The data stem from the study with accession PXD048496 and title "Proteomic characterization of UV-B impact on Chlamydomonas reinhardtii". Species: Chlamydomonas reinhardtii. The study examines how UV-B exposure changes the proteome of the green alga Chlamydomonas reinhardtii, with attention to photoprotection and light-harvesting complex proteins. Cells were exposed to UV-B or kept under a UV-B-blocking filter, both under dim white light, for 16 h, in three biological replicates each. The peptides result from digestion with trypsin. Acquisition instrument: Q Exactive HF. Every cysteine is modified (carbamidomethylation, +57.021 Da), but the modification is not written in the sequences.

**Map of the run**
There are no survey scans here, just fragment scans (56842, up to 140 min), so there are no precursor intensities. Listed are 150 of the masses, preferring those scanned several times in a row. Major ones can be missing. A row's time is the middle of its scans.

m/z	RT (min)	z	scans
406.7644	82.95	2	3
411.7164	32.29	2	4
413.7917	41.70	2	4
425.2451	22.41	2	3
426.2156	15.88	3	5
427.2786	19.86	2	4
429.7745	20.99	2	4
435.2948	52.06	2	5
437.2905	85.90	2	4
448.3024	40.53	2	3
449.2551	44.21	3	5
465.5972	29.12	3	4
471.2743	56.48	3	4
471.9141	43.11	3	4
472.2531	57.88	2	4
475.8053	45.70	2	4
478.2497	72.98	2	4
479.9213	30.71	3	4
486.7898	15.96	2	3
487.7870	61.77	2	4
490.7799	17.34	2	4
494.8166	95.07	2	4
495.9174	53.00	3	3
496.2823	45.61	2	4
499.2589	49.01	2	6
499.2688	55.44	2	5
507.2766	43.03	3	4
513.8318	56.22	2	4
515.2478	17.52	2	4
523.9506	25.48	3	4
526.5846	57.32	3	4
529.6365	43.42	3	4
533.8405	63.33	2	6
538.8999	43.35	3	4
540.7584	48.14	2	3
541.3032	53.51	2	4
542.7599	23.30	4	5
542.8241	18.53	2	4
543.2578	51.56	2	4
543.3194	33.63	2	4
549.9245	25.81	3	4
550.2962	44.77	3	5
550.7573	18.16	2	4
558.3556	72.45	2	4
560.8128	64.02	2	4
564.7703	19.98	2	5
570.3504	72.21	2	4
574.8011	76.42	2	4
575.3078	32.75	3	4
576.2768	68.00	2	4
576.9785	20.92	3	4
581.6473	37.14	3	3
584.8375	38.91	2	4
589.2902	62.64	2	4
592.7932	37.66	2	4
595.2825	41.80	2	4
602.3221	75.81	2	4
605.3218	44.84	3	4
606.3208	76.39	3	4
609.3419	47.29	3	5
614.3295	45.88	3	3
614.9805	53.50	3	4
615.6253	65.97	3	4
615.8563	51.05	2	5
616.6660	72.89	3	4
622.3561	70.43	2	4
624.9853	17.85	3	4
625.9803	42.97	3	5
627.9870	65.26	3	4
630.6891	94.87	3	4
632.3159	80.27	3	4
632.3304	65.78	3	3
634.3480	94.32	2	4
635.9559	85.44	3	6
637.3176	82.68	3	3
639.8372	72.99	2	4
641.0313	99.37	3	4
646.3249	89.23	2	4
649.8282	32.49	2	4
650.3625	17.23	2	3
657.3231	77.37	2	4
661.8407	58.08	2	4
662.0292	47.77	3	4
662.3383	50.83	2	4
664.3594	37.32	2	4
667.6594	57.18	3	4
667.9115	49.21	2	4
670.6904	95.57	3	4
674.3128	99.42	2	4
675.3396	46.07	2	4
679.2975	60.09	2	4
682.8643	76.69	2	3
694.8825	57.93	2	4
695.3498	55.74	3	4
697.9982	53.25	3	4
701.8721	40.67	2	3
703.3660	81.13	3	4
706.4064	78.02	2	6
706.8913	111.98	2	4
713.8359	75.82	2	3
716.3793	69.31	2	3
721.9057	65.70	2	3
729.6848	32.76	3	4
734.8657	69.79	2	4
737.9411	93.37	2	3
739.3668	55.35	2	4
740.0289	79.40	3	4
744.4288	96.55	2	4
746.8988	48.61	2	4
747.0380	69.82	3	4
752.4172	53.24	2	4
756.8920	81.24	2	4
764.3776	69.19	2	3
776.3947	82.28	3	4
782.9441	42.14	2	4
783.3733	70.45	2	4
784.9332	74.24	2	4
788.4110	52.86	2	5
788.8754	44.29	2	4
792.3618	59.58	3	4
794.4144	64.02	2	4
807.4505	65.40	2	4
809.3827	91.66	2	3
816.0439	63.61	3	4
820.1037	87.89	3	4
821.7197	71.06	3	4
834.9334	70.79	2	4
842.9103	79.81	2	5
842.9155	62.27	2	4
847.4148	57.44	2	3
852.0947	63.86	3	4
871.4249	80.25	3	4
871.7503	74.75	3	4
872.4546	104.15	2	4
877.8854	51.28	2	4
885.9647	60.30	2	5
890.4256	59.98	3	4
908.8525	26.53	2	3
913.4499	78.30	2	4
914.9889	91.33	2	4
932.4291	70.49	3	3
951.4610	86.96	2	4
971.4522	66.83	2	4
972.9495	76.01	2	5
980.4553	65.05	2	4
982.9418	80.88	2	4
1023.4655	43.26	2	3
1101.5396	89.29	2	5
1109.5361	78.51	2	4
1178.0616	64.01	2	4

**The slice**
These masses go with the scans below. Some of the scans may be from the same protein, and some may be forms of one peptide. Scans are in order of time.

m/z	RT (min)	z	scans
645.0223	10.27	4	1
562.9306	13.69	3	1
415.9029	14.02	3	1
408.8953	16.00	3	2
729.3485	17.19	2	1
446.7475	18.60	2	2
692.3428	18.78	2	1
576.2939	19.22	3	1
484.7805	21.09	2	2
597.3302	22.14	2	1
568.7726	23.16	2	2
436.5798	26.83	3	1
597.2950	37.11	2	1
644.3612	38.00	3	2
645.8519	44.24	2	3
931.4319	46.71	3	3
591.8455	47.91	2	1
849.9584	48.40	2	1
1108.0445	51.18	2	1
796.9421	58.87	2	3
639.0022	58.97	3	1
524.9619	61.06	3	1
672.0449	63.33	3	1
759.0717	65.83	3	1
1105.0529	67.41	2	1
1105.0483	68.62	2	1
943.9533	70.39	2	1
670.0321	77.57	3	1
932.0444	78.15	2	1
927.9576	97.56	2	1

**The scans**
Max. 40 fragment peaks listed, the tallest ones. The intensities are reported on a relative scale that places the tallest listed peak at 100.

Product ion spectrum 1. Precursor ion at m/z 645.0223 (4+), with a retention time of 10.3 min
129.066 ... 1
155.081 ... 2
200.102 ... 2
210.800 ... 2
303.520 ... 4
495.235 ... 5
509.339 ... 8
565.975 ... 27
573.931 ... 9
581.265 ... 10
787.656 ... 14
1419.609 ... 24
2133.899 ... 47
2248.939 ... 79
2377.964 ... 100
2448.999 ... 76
Labelled peaks: 129.066 b2, 200.102 b3, 495.235 y10++, 581.265 y12++, 1419.609 y14, 2133.899 y21, 2248.939 y22, 2377.964 y23, 2448.999 y24
Leading candidate: GAAEDGGREAEDEEGDREGEGASAGR, probability 0.90
Source protein: Uncharacterized protein (CHLRE_10g432400v5, A0A2K3D9Y3)

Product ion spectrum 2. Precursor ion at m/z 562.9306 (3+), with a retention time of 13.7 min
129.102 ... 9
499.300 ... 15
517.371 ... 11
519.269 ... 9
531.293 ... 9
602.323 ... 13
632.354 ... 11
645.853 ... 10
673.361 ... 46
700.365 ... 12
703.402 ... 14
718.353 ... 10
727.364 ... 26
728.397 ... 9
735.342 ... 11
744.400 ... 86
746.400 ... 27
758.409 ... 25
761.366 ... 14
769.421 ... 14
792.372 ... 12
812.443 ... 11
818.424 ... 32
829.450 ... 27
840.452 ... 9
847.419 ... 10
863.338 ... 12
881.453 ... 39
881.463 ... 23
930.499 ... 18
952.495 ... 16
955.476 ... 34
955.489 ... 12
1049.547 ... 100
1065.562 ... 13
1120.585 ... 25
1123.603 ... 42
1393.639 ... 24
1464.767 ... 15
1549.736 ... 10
Labelled peaks: 129.102 y1-H2O, 632.354 y6, 703.402 y7, 818.424 y8, 955.489 y9
Leading candidate: SNECQLHDAVDVTAK, probability 0.90
Source protein: DOMON domain-containing protein (CHLRE_06g278103v5, A0A2K3DNU6)

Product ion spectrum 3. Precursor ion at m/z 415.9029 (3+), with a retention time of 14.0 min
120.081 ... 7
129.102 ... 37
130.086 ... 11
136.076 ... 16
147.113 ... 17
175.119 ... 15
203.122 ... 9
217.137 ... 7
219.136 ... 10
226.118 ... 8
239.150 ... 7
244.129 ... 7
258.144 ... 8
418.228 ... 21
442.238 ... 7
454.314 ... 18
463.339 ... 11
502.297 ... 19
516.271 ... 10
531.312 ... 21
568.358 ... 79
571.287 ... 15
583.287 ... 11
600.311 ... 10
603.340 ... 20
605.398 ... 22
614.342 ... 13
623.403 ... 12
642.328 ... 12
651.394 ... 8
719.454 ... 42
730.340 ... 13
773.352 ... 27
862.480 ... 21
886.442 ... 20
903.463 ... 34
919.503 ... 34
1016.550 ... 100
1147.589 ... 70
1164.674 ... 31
Labelled peaks: 129.102 y1-H2O, 130.086 y1-NH3, 147.113 y1, 239.150 b2-NH3, 418.228 y4, 454.314 b4, 531.312 y5, 568.358 b5, 651.394 b6-CH4SO
Leading candidate: VRVVNM[+15.9949]LDGVK, probability 0.99
Source protein: Large ribosomal subunit protein uL6 alpha-beta domain-containing protein (CHLRE_12g494050v5, A8JDP4)

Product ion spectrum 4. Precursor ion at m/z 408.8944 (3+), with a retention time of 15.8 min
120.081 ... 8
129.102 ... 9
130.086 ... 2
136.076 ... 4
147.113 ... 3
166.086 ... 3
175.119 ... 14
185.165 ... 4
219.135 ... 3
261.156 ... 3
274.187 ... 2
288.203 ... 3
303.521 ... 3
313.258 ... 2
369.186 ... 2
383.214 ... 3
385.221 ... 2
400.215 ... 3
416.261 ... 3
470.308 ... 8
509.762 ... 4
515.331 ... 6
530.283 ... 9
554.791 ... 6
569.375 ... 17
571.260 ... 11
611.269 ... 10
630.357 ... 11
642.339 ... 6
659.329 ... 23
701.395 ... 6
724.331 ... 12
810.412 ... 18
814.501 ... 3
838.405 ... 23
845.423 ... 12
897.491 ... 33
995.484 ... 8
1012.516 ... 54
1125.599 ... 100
Labelled peaks: 175.119 y1, 185.165 a2, 288.203 y2, 385.221 y6-NH3++, 515.331 y4, 554.791 y9-NH3++, 630.357 y5, 897.491 y7, 995.484 y8-NH3, 1012.516 y8, 1125.599 y9
Leading candidate: VLDE[-18.0106]RDNLIR, probability 0.45; VLD[-18.0106]ERDNLIR, probability 0.30; VLDERD[-18.0106]NLIR, probability 0.10
Too few site-determining ions to place the modification firmly.
Source protein: ATP synthase subunit b', chloroplastic (ATPF2, A8J785)

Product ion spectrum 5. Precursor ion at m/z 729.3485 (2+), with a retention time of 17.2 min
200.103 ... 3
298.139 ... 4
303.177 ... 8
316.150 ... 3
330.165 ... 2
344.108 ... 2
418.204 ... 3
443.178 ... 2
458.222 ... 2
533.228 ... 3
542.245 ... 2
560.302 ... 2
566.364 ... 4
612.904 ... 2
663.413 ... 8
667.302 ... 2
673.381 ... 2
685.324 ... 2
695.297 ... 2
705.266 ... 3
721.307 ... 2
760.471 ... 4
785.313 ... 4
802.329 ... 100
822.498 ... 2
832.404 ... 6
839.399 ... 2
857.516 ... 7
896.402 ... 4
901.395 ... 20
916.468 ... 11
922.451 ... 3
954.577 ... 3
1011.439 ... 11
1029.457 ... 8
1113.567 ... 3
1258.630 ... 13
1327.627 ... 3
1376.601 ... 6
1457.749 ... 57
Labelled peaks: 298.139 b3-H2O, 303.177 y2, 316.150 b3, 330.165 int. SEL, 418.204 y3, 458.222 int. SELQ, 533.228 y4, 785.313 y7-NH3, 802.329 y7, 901.395 y8, 1011.439 y9-H2O, 1029.457 y9
Leading candidate: VSELQVPGDDDQR, probability 0.99
Source protein: Bifunctional lysine-specific demethylase and histidyl-hydroxylase (CHLRE_07g356600v5, A0A2K3DLP9)
Probably mixed in: AQAGDVDGAIAENVK (2+, m/z 729.37): 200.103 b2, 560.302 y5, 673.381 y6, 916.468 y9, 1258.630 y13

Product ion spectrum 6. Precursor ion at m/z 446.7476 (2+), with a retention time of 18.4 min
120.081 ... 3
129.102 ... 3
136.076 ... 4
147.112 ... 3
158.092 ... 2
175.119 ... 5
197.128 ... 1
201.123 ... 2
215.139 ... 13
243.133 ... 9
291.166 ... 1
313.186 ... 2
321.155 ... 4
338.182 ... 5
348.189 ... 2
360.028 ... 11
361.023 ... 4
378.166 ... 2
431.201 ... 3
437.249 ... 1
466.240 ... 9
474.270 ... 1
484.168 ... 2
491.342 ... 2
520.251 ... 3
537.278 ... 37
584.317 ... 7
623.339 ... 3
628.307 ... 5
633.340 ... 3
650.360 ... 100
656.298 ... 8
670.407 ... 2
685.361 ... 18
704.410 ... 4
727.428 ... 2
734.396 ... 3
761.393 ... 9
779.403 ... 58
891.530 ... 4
Labelled peaks: 136.076 immonium Y, 158.092 y1-NH3, 175.119 y1, 215.139 a2, 243.133 b2, 313.186 int. LAQ, 321.155 y2-NH3, 338.182 y2, 466.240 y3, 520.251 y4-NH3, 537.278 y4, 633.340 y5-NH3, 650.360 y5, 761.393 y6-H2O, 779.403 y6
Leading candidate: LELAQYR, probability 0.99
Source protein: ATP synthase subunit alpha (atpA, Q96550)

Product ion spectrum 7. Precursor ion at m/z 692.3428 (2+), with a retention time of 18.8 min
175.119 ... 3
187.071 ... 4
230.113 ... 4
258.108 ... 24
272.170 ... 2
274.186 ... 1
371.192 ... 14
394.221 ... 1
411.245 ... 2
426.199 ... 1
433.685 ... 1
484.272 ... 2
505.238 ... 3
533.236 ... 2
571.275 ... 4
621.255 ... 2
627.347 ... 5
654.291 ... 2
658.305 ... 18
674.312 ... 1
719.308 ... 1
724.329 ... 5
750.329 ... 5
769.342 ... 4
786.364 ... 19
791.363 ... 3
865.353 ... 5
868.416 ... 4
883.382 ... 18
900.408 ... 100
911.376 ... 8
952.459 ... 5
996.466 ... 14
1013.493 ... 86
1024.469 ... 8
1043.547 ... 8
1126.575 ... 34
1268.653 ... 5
Labelled peaks: 175.119 y1, 187.071 b2, 230.113 a3, 258.108 b3, 274.186 y2, 371.192 b4, 394.221 y3-NH3, 411.245 y3, 484.272 b5, 571.275 y4, 658.305 y5, 769.342 y6-NH3, 786.364 y6, 883.382 y7-NH3, 900.408 y7, 996.466 y8-NH3, 1013.493 y8, 1126.575 y9, 1268.653 y11
Leading candidate: [+27.9949]-SAALINQSCHVR, probability 0.90
Source protein: Large ribosomal subunit protein uL6 alpha-beta domain-containing protein (CHLRE_12g494050v5, A8JDP4)

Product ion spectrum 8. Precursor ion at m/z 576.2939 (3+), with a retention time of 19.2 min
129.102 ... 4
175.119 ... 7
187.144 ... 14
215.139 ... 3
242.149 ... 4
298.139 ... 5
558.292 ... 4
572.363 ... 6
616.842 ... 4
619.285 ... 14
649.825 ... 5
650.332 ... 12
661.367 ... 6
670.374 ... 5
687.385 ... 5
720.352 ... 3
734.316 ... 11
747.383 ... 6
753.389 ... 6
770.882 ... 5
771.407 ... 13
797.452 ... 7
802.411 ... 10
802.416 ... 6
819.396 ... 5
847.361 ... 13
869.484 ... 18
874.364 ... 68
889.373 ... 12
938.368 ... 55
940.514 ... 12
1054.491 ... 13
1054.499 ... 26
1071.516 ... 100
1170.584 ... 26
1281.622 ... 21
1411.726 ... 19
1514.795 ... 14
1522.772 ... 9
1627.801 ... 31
Compared with scan 5, the neutral mass is about 269.18 Da heavier. Moved by the same mass: scan 5's y2 to 572.363 (y4 here), y3 to 687.385 (y5 here), y4 to 802.416 (y6 here), y7 to 1071.516 (y9 here), y8 to 1170.584 (y10 here).
Labelled peaks: 175.119 y1, 242.149 int. LQ, 298.139 b3-H2O, 572.363 y4, 649.825 y11++, 687.385 y5, 770.882 y13++, 802.416 y6, 1054.491 y9-NH3, 1071.516 y9, 1170.584 y10, 1281.622 y11-NH3, 1411.726 y12, 1522.772 y13-H2O, 1627.801 y14
Leading candidate: VSELQVPGDDDQRLR, probability 0.99
Source protein: Bifunctional lysine-specific demethylase and histidyl-hydroxylase (CHLRE_07g356600v5, A0A2K3DLP9)

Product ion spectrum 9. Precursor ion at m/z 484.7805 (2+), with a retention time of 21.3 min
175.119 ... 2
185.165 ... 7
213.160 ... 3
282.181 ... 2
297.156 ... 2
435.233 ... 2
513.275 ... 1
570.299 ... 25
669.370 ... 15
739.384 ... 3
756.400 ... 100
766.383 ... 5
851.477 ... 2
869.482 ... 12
Labelled peaks: 175.119 y1, 185.165 a2, 213.160 b2, 282.181 b3-H2O, 513.275 y5, 570.299 y6, 669.370 y7, 756.400 y8, 851.477 y9-H2O, 869.482 y9
Leading candidate: VLSVGD[-18.0106]GIAR, probability 0.85; something else, probability 0.15
Source protein: ATP synthase subunit alpha (atpA, Q96550)

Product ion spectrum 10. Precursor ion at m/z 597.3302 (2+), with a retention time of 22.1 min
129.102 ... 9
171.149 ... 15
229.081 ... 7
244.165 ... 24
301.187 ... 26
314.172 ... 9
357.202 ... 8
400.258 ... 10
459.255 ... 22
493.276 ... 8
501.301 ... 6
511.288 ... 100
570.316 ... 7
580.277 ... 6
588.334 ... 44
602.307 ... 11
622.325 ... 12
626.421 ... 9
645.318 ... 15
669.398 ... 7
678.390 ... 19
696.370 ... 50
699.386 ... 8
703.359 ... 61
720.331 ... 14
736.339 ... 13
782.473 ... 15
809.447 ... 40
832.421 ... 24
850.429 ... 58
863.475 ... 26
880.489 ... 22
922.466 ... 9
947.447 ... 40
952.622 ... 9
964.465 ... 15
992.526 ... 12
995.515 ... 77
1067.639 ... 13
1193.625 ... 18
Labelled peaks: 129.102 y1-H2O, 171.149 a2, 314.172 b3, 493.276 y5-H2O, 511.288 y5, 622.325 y6-NH3, 696.370 y7, 809.447 y8, 880.489 y9, 995.515 y10
Leading candidate: VVDALGQPID[-18.0106]GK, probability 0.35; something else, probability 0.65
Source protein: ATP synthase subunit alpha (atpA, Q96550), if the peptide is right

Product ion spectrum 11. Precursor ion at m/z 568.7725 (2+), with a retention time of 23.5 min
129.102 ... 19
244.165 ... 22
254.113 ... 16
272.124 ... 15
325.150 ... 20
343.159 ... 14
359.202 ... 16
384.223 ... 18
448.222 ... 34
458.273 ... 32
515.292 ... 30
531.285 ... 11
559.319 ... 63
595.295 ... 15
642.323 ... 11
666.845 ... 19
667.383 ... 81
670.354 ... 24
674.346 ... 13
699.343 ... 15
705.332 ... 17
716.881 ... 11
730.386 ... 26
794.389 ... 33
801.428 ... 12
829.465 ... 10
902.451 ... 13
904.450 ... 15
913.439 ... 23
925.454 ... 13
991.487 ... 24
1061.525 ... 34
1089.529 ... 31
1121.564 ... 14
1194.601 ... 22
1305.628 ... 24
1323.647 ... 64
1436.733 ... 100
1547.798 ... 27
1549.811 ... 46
Labelled peaks: 129.102 y1-H2O, 254.113 b3-H2O, 272.124 b3, 325.150 b4-H2O, 343.159 b4, 384.223 y4-CH4SO, 448.222 y4, 595.295 y5, 730.386 y7-CH4SO, 794.389 y7, 801.428 y8-CH4SO
Leading candidate: [+27.9949]-VGSAAQFPGM[+15.9949]K, probability 0.40; something else, probability 0.60
Source protein: ATP synthase subunit alpha (atpA, Q96550), if the peptide is right

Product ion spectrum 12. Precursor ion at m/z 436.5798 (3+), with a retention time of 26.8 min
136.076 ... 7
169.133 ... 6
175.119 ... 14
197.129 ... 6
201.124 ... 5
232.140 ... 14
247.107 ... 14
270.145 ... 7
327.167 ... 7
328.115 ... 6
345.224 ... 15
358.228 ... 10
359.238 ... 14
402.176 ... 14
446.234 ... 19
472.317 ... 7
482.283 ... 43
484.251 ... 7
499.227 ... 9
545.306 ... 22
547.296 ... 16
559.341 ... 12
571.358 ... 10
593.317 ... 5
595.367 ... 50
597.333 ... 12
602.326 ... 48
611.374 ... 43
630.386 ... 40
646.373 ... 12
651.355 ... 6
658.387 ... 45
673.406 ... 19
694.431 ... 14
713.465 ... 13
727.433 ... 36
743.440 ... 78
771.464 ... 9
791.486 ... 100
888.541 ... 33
Labelled peaks: 136.076 immonium Y, 175.119 y1, 232.140 y2, 345.224 y3, 402.176 b3-H2O, 482.283 y4, 499.227 b4-H2O, 595.367 y5, 694.431 y6, 791.486 y7, 888.541 y8
Leading candidate: QYQPPVIHLGR, probability 0.99
Source protein: ATP synthase subunit alpha (atpA, Q96550)

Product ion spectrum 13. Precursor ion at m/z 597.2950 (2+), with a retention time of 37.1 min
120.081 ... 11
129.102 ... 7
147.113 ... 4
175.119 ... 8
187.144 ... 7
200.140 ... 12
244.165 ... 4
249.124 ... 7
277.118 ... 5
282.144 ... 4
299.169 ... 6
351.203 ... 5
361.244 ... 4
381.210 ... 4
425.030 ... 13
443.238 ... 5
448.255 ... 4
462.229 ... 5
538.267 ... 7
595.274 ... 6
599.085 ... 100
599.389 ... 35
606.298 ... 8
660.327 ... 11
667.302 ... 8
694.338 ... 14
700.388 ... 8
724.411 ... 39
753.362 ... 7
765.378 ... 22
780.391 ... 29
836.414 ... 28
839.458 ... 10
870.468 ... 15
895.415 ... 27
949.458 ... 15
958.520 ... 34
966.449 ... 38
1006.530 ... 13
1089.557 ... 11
Labelled peaks: 120.081 immonium F, 175.119 y1, 200.140 a2, 282.144 b3-NH3, 299.169 b3, 538.267 y4, 667.302 y5, 780.391 y6, 895.415 y7, 966.449 y8
Leading candidate: NLADLEFESR, probability 0.99
Source protein: Uncharacterized protein (CHLRE_17g709950v5, A0A2K3CPK4)

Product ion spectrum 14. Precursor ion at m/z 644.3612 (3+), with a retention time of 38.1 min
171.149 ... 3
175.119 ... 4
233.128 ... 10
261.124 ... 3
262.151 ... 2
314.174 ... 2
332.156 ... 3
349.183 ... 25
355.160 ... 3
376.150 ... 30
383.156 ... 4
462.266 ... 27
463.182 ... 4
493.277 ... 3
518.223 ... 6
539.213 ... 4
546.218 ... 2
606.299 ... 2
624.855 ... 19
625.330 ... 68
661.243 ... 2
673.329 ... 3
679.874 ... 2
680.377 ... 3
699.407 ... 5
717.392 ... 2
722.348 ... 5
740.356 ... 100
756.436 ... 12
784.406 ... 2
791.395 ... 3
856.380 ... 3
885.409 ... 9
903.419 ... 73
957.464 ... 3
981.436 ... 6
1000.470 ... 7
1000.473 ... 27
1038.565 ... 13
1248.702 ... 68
Labelled peaks: 171.149 a2, 175.119 y1, 314.174 b3, 493.277 int. PID[-18.0106]GK, 624.855 y12++, 679.874 y13-H2O++, 680.377 y13-NH3++, 699.407 y6, 717.392 y14++, 756.436 y7, 1038.565 y10, 1248.702 y12
Leading candidate: VVDALGQPID[-18.0106]GKGPLTNVR, probability 0.35; something else, probability 0.65
Source protein: ATP synthase subunit alpha (atpA, Q96550), if the peptide is right

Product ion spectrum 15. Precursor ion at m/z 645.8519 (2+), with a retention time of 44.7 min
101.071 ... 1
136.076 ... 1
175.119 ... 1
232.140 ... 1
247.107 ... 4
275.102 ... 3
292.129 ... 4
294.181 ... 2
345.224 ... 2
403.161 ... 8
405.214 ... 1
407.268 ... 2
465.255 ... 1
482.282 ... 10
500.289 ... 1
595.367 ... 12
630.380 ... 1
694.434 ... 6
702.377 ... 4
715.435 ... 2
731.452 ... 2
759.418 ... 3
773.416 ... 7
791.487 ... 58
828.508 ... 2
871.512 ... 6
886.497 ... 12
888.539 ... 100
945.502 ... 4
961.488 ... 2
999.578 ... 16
Relative to scan 12, the neutral mass is about 17.03 Da lighter. Shared peaks include scan 12's y1, y2, y3, y4, y5, y6, y7 and y8.
Labelled peaks: 101.071 immonium Q, 136.076 immonium Y, 175.119 y1, 232.140 y2, 247.107 a2, 275.102 b2, 292.129 int. YQ, 294.181 int. PPV, 345.224 y3, 403.161 b3, 407.268 int. PPVI, 465.255 y4-NH3, 482.282 y4, 500.289 y9-NH3++, 595.367 y5, 694.434 y6, 791.487 y7, 871.512 y8-NH3, 888.539 y8, 999.578 y9-NH3
Leading candidate: [-17.0265]-QYQPPVIHLGR, probability 0.99
Source protein: ATP synthase subunit alpha (atpA, Q96550)

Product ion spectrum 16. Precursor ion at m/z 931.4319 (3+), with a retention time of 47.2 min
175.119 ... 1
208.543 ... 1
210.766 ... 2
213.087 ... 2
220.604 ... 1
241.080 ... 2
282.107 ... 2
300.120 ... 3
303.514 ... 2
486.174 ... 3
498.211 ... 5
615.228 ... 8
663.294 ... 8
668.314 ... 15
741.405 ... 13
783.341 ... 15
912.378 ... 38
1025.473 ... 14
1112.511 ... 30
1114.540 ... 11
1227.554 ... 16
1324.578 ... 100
Labelled peaks: 175.119 y1, 213.087 int. PD, 282.107 int. PDS-H2O, 300.120 int. PDS, 498.211 y3, 615.228 int. PDSGEE, 668.314 y5, 741.405 b7, 783.341 y6, 912.378 y7, 1025.473 y8, 1112.511 y9, 1324.578 y11
Leading candidate: LPPHPAQLPDSGEEPDSLEDAVYCR, probability 0.90
Source protein: Bifunctional lysine-specific demethylase and histidyl-hydroxylase (CHLRE_07g356600v5, A0A2K3DLP9)

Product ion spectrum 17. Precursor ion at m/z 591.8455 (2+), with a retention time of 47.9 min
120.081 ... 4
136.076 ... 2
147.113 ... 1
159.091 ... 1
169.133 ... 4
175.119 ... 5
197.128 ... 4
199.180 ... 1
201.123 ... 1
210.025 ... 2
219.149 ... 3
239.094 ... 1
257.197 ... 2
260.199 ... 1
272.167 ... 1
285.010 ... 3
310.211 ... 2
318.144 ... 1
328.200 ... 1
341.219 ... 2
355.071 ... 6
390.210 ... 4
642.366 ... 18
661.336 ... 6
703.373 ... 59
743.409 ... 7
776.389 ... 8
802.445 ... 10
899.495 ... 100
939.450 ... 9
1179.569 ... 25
Labelled peaks: 169.133 int. PV-CO, 175.119 y1, 197.128 int. PV, 310.211 int. IPV, 390.210 y4, 703.373 y7, 802.445 y8, 899.495 y9
Leading candidate: GLIPVLAEGSAR, probability 0.90
Source protein: Pyruvate kinase (CHLRE_12g533550v5, A8IVR6)

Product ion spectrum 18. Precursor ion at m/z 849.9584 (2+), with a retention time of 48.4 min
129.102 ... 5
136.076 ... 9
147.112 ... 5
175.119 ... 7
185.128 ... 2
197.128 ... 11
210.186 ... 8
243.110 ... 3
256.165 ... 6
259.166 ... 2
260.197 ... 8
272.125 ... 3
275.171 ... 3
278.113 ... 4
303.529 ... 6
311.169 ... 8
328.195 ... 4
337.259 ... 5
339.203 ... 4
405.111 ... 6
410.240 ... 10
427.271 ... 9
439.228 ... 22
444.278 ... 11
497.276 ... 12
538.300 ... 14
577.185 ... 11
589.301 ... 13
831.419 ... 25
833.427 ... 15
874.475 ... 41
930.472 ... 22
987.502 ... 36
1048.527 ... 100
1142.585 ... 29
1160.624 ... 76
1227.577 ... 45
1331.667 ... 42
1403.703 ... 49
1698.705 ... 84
Labelled peaks: 129.102 y1-H2O, 147.112 y1, 197.128 b2, 260.197 y2, 311.169 int. PVN, 405.111 int. CED, 410.240 b4, 439.228 int. PVNQ, 538.300 b5, 930.472 y8-NH3, 1048.527 y9, 1227.577 b11, 1403.703 y12
Leading candidate: VPVNQITACEDVILK, probability 0.99
Source protein: ATP synthase subunit alpha (atpA, Q96550)

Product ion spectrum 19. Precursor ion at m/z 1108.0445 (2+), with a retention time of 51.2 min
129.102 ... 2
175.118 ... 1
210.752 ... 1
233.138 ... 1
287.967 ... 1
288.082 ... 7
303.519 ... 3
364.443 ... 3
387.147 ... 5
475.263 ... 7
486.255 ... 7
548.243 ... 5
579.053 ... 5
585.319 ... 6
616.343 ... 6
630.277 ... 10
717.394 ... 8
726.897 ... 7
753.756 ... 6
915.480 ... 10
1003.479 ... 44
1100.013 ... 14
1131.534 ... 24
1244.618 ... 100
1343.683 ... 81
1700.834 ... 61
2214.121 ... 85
Labelled peaks: 175.118 y1, 288.082 b3, 387.147 b4, 475.263 y4, 486.255 int. KDEL, 630.277 b6, 717.394 y6, 1003.479 y9, 1131.534 y10, 1244.618 y11, 1343.683 y12, 1700.834 y15
Leading candidate: [+27.9949]-SDGVKDELVLQGNDLENVSR, probability 0.85; something else, probability 0.15
Source protein: Large ribosomal subunit protein uL6 alpha-beta domain-containing protein (CHLRE_12g494050v5, A8JDP4)

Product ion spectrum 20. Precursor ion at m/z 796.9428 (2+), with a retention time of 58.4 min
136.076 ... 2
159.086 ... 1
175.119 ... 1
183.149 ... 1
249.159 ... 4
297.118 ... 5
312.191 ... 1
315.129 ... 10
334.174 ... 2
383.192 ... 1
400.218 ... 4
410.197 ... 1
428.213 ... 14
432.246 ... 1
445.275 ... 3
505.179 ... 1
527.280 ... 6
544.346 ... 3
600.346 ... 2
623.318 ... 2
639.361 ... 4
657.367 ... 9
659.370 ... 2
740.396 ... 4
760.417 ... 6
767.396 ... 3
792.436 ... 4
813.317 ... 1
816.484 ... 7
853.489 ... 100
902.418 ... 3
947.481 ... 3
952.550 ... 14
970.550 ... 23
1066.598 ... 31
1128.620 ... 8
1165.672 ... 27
Labelled peaks: 175.119 y1, 297.118 b3-H2O, 315.129 b3, 400.218 a4, 428.213 b4, 527.280 b5, 600.346 y6, 623.318 b6-H2O, 639.361 y7-H2O, 657.367 y7, 740.396 b7, 853.489 y9, 952.550 y10, 1066.598 y11, 1165.672 y12
Leading candidate: [+27.9949]-TGQIVNVPVGPGTLGR, probability 0.80; something else, probability 0.20
Source protein: ATP synthase subunit alpha (atpA, Q96550), if the peptide is right

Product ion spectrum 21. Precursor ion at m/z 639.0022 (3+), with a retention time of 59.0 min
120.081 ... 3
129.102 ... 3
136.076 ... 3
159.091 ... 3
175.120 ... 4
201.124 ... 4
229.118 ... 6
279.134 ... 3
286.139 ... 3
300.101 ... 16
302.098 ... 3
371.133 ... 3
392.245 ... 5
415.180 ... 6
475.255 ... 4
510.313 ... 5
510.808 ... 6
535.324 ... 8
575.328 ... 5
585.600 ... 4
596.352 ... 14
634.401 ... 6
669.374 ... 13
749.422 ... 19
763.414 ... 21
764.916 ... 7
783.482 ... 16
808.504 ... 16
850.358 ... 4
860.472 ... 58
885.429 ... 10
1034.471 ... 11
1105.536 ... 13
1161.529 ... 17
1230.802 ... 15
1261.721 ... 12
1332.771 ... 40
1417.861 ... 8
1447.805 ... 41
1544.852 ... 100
Labelled peaks: 175.120 y1, 300.101 b3, 371.133 b4, 392.245 y6++, 510.313 y8++, 783.482 y6, 1261.721 y10, 1332.771 y11, 1447.805 y12, 1544.852 y13
Leading candidate: [-17.0265]-QGMAPDALEHVPLELRR, probability 0.99
Source protein: Bifunctional lysine-specific demethylase and histidyl-hydroxylase (CHLRE_07g356600v5, A0A2K3DLP9)

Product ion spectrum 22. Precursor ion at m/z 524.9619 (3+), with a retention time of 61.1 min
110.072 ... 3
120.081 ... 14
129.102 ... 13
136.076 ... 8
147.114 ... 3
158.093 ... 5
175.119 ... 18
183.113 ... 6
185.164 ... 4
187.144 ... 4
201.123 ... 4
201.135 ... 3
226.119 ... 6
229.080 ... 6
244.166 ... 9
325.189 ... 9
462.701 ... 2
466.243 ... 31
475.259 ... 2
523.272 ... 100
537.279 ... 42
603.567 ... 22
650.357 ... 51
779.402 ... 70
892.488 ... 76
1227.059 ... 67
Compared with scan 6, this peptide measures about 680.38 Da heavier. Shared peaks include that scan's y1, y3, y4, y5 and y6.
Labelled peaks: 136.076 immonium Y, 158.093 y1-NH3, 175.119 y1, 183.113 a2, 466.243 y3, 537.279 y4, 650.357 y5, 779.402 y6, 892.488 y7
Leading candidate: [-17.0265]-QVAGTLKLELAQYR, probability 0.90
Source protein: ATP synthase subunit alpha (atpA, Q96550)

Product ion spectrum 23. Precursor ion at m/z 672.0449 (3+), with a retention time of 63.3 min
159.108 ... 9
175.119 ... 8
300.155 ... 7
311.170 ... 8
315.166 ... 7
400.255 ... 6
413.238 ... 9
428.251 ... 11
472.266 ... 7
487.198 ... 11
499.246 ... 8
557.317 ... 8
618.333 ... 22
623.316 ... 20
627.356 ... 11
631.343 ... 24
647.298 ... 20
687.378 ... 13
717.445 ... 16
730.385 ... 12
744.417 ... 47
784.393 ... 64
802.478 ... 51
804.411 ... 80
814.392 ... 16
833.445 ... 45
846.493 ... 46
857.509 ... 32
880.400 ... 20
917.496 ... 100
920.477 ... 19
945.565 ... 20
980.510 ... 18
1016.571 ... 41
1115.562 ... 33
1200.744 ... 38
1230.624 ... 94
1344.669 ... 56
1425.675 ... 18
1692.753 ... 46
Labelled peaks: 717.445 y7, 784.393 b9, 833.445 b18-H2O++, 846.493 y8, 945.565 y9, 980.510 b11-H2O
Leading candidate: VGNKGGEAALTAVETATLLAK, probability 0.60; something else, probability 0.40
Source protein: 6,7-dimethyl-8-ribityllumazine synthase (CHLRE_02g088850v5, A8I8Z1), if the peptide is right

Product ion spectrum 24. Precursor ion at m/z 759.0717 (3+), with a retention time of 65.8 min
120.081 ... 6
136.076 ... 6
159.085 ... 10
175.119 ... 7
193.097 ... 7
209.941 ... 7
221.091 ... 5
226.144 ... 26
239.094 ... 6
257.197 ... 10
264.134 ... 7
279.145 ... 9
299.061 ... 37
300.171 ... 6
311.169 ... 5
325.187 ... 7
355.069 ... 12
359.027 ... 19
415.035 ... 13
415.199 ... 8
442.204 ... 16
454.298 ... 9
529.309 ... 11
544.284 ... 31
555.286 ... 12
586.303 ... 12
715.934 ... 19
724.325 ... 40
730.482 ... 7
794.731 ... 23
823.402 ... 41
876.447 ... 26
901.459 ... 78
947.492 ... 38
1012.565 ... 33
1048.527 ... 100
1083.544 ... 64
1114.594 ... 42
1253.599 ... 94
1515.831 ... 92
Labelled peaks: 136.076 immonium Y, 193.097 a2, 221.091 b2, 311.169 int. PVN, 876.447 y7, 947.492 y8, 1048.527 y9, 1114.594 b10
Leading candidate: GYLDKVPVNQITACEDVILK, probability 0.90
Source protein: ATP synthase subunit alpha (atpA, Q96550)

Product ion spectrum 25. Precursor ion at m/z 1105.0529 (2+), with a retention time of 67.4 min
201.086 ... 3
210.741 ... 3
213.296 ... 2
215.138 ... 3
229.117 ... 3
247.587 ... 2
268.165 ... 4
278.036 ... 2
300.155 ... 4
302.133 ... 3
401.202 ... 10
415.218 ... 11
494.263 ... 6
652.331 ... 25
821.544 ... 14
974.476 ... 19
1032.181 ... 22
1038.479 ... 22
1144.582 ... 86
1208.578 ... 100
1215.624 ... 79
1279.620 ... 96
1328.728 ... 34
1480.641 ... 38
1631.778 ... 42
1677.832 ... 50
Labelled peaks: 201.086 int. AE, 215.138 b2, 229.117 int. EV, 268.165 b3-H2O, 300.155 int. AEV, 302.133 int. TAE, 401.202 int. TAEV, 415.218 b4, 494.263 y4, 652.331 y6, 974.476 y9-CH4SO, 1038.479 y9, 1144.582 y11-CH4SO, 1208.578 y11, 1215.624 y12-CH4SO, 1279.620 y12
Leading candidate: ITAEVESSIAGLEQESASM[+15.9949]LK, probability 0.90
Source protein: ATP synthase subunit b', chloroplastic (ATPF2, A8J785)

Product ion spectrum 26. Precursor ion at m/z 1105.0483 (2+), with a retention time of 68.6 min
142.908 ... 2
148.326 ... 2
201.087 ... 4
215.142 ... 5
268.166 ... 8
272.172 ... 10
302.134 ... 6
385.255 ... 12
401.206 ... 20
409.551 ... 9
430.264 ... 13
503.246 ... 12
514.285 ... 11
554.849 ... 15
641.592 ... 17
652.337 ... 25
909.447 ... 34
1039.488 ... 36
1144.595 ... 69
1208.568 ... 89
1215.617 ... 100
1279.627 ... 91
The same precursor as scan 25. Shared peaks include scan 25's b2, y6, y11 and y12.
Labelled peaks: 201.087 int. AE, 215.142 b2, 268.166 b3-H2O, 302.134 int. TAE, 401.206 int. TAEV, 514.285 b5, 652.337 y6, 909.447 y8, 1039.488 y20-H2O++, 1144.595 y11-CH4SO, 1208.568 y11, 1279.627 y12
Leading candidate: ITAEVESSIAGLEQESASM[+15.9949]LK, probability 0.90
Source protein: ATP synthase subunit b', chloroplastic (ATPF2, A8J785)

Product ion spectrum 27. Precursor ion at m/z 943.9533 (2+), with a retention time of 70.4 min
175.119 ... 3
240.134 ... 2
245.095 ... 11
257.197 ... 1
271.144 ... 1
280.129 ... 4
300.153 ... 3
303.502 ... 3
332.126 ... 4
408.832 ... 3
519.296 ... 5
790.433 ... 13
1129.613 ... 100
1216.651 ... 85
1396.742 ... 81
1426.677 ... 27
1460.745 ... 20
Labelled peaks: 175.119 y1, 245.095 int. PM[+15.9949], 280.129 b3, 332.126 int. PM[+15.9949]S, 519.296 y5, 790.433 y8, 1129.613 y11, 1216.651 y12, 1396.742 y14-CH4SO, 1460.745 y14
Leading candidate: [-17.0265]-QAPM[+15.9949]PM[+15.9949]SPLESLASSAVR, probability 0.90
Source protein: Pyruvate kinase (CHLRE_12g533550v5, A8IVR6)

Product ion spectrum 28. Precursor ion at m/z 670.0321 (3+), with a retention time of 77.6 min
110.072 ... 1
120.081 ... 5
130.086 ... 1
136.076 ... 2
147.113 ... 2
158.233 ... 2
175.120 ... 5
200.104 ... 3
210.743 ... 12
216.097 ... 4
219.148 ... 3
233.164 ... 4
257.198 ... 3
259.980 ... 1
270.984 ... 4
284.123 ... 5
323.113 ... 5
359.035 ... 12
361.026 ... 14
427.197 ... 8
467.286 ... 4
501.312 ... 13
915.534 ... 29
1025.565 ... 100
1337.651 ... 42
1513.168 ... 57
Labelled peaks: 175.120 y1, 200.104 int. QA, 216.097 b2, 284.123 int. PDA, 501.312 y5, 1025.565 y11, 1337.651 b14
Leading candidate: SQAELLAAAQPDAAAVAAALR, probability 0.90
Source protein: Bifunctional lysine-specific demethylase and histidyl-hydroxylase (CHLRE_07g356600v5, A0A2K3DLP9)

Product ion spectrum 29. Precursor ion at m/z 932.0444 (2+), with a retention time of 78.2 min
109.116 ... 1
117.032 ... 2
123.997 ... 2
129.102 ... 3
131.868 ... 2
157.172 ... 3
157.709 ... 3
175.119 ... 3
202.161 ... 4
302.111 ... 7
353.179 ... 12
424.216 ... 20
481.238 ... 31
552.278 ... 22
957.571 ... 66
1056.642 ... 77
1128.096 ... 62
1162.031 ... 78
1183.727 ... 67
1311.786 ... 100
Labelled peaks: 129.102 y1-H2O, 353.179 b4, 424.216 b5, 481.238 b6, 552.278 b7, 957.571 y10, 1056.642 y11, 1311.786 y14
Leading candidate: [-17.0265]-QAAVAGAVGVVAAGGITALRK, probability 0.90
Source protein: Mitochondrial inner membrane translocase (CHLRE_10g434250v5, A0A2K3DA29)

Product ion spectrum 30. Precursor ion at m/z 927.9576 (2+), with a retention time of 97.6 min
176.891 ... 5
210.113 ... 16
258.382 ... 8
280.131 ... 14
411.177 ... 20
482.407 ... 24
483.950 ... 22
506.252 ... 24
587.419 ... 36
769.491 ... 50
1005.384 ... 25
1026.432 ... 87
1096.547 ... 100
Labelled peaks: 280.131 b3, 411.177 b4
Leading candidate: [-17.0265]-QAPMPMSPLESLASSAVR, probability 0.60; something else, probability 0.40
Source protein: Pyruvate kinase (CHLRE_12g533550v5, A8IVR6), if the peptide is right

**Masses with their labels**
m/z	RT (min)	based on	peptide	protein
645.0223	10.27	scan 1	GAAEDGGREAEDEEGDREGEGASAGR	Uncharacterized protein (A0A2K3D9Y3)
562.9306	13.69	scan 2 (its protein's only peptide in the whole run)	SNECQLHDAVDVTAK	DOMON domain-containing protein (A0A2K3DNU6) (rests on one peptide)
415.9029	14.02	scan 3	VRVVNM[+15.9949]LDGVK	Large ribosomal subunit protein uL6 alpha-beta domain-containing protein (A8JDP4)
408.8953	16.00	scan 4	VLDE[-18.0106]RDNLIR (site uncertain)	ATPF2
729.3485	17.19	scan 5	VSELQVPGDDDQR	Bifunctional lysine-specific demethylase and histidyl-hydroxylase (A0A2K3DLP9)
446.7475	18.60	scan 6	LELAQYR	atpA
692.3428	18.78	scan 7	[+27.9949]-SAALINQSCHVR	Large ribosomal subunit protein uL6 alpha-beta domain-containing protein (A8JDP4)
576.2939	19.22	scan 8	VSELQVPGDDDQRLR	Bifunctional lysine-specific demethylase and histidyl-hydroxylase (A0A2K3DLP9)
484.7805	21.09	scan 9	VLSVGD[-18.0106]GIAR	atpA
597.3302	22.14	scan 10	VVDALGQPID[-18.0106]GK (only a guess)	atpA, if the peptide is right
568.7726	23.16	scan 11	[+27.9949]-VGSAAQFPGM[+15.9949]K (only a guess)	atpA, if the peptide is right
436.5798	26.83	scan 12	QYQPPVIHLGR	atpA
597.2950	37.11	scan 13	NLADLEFESR	Uncharacterized protein (A0A2K3CPK4)
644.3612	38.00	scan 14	VVDALGQPID[-18.0106]GKGPLTNVR (only a guess)	atpA, if the peptide is right
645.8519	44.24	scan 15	[-17.0265]-QYQPPVIHLGR	atpA
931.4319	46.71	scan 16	LPPHPAQLPDSGEEPDSLEDAVYCR	Bifunctional lysine-specific demethylase and histidyl-hydroxylase (A0A2K3DLP9)
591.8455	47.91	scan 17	GLIPVLAEGSAR	Pyruvate kinase (A8IVR6)
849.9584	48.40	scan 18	VPVNQITACEDVILK	atpA
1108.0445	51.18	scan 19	[+27.9949]-SDGVKDELVLQGNDLENVSR	Large ribosomal subunit protein uL6 alpha-beta domain-containing protein (A8JDP4)
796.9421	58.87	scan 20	[+27.9949]-TGQIVNVPVGPGTLGR (uncertain)	atpA, if the peptide is right
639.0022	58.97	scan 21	[-17.0265]-QGMAPDALEHVPLELRR	Bifunctional lysine-specific demethylase and histidyl-hydroxylase (A0A2K3DLP9)
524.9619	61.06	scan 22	[-17.0265]-QVAGTLKLELAQYR	atpA
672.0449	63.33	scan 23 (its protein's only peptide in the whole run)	VGNKGGEAALTAVETATLLAK (uncertain)	6,7-dimethyl-8-ribityllumazine synthase (A8I8Z1), if the peptide is right (rests on one peptide)
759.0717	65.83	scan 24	GYLDKVPVNQITACEDVILK	atpA
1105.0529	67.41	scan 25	ITAEVESSIAGLEQESASM[+15.9949]LK	ATPF2
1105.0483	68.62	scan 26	ITAEVESSIAGLEQESASM[+15.9949]LK	ATPF2
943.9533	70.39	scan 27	[-17.0265]-QAPM[+15.9949]PM[+15.9949]SPLESLASSAVR	Pyruvate kinase (A8IVR6)
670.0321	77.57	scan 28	SQAELLAAAQPDAAAVAAALR	Bifunctional lysine-specific demethylase and histidyl-hydroxylase (A0A2K3DLP9)
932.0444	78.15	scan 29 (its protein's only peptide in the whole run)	[-17.0265]-QAAVAGAVGVVAAGGITALRK	Mitochondrial inner membrane translocase (A0A2K3DA29) (rests on one peptide)
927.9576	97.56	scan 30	[-17.0265]-QAPMPMSPLESLASSAVR (uncertain)	Pyruvate kinase (A8IVR6), if the peptide is right

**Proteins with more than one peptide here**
- Scans 3, 7 and 19: 3 peptides of Large ribosomal subunit protein uL6 alpha-beta domain-containing protein (CHLRE_12g494050v5, A8JDP4). These scans cover residues 124-134 and 138-169 of its 191 residues.
- Scans 4, 25 and 26: 2 peptides of ATP synthase subunit b', chloroplastic (ATPF2, A8J785). These scans cover residues 99-108 and 165-185 of its 209 residues.
- Scans 5, 8, 16, 21 and 28: 5 peptides of Bifunctional lysine-specific demethylase and histidyl-hydroxylase (CHLRE_07g356600v5, A0A2K3DLP9). These scans cover residues 324-340, 360-380, 410-434 and 638-652 of its 774 residues.
- Scans 6, 9, 12, 15, 18, 22 and 24: 6 peptides of ATP synthase subunit alpha (atpA, Q96550). These scans cover residues 83-103, 448-461 and 514-533 of its 569 residues. Scans 10, 11, 14 and 20 may belong here too.
- Scans 17 and 27: 2 peptides of Pyruvate kinase (CHLRE_12g533550v5, A8IVR6). These scans cover residues 369-386 and 449-460 of its 508 residues. Scan 30 may belong here too.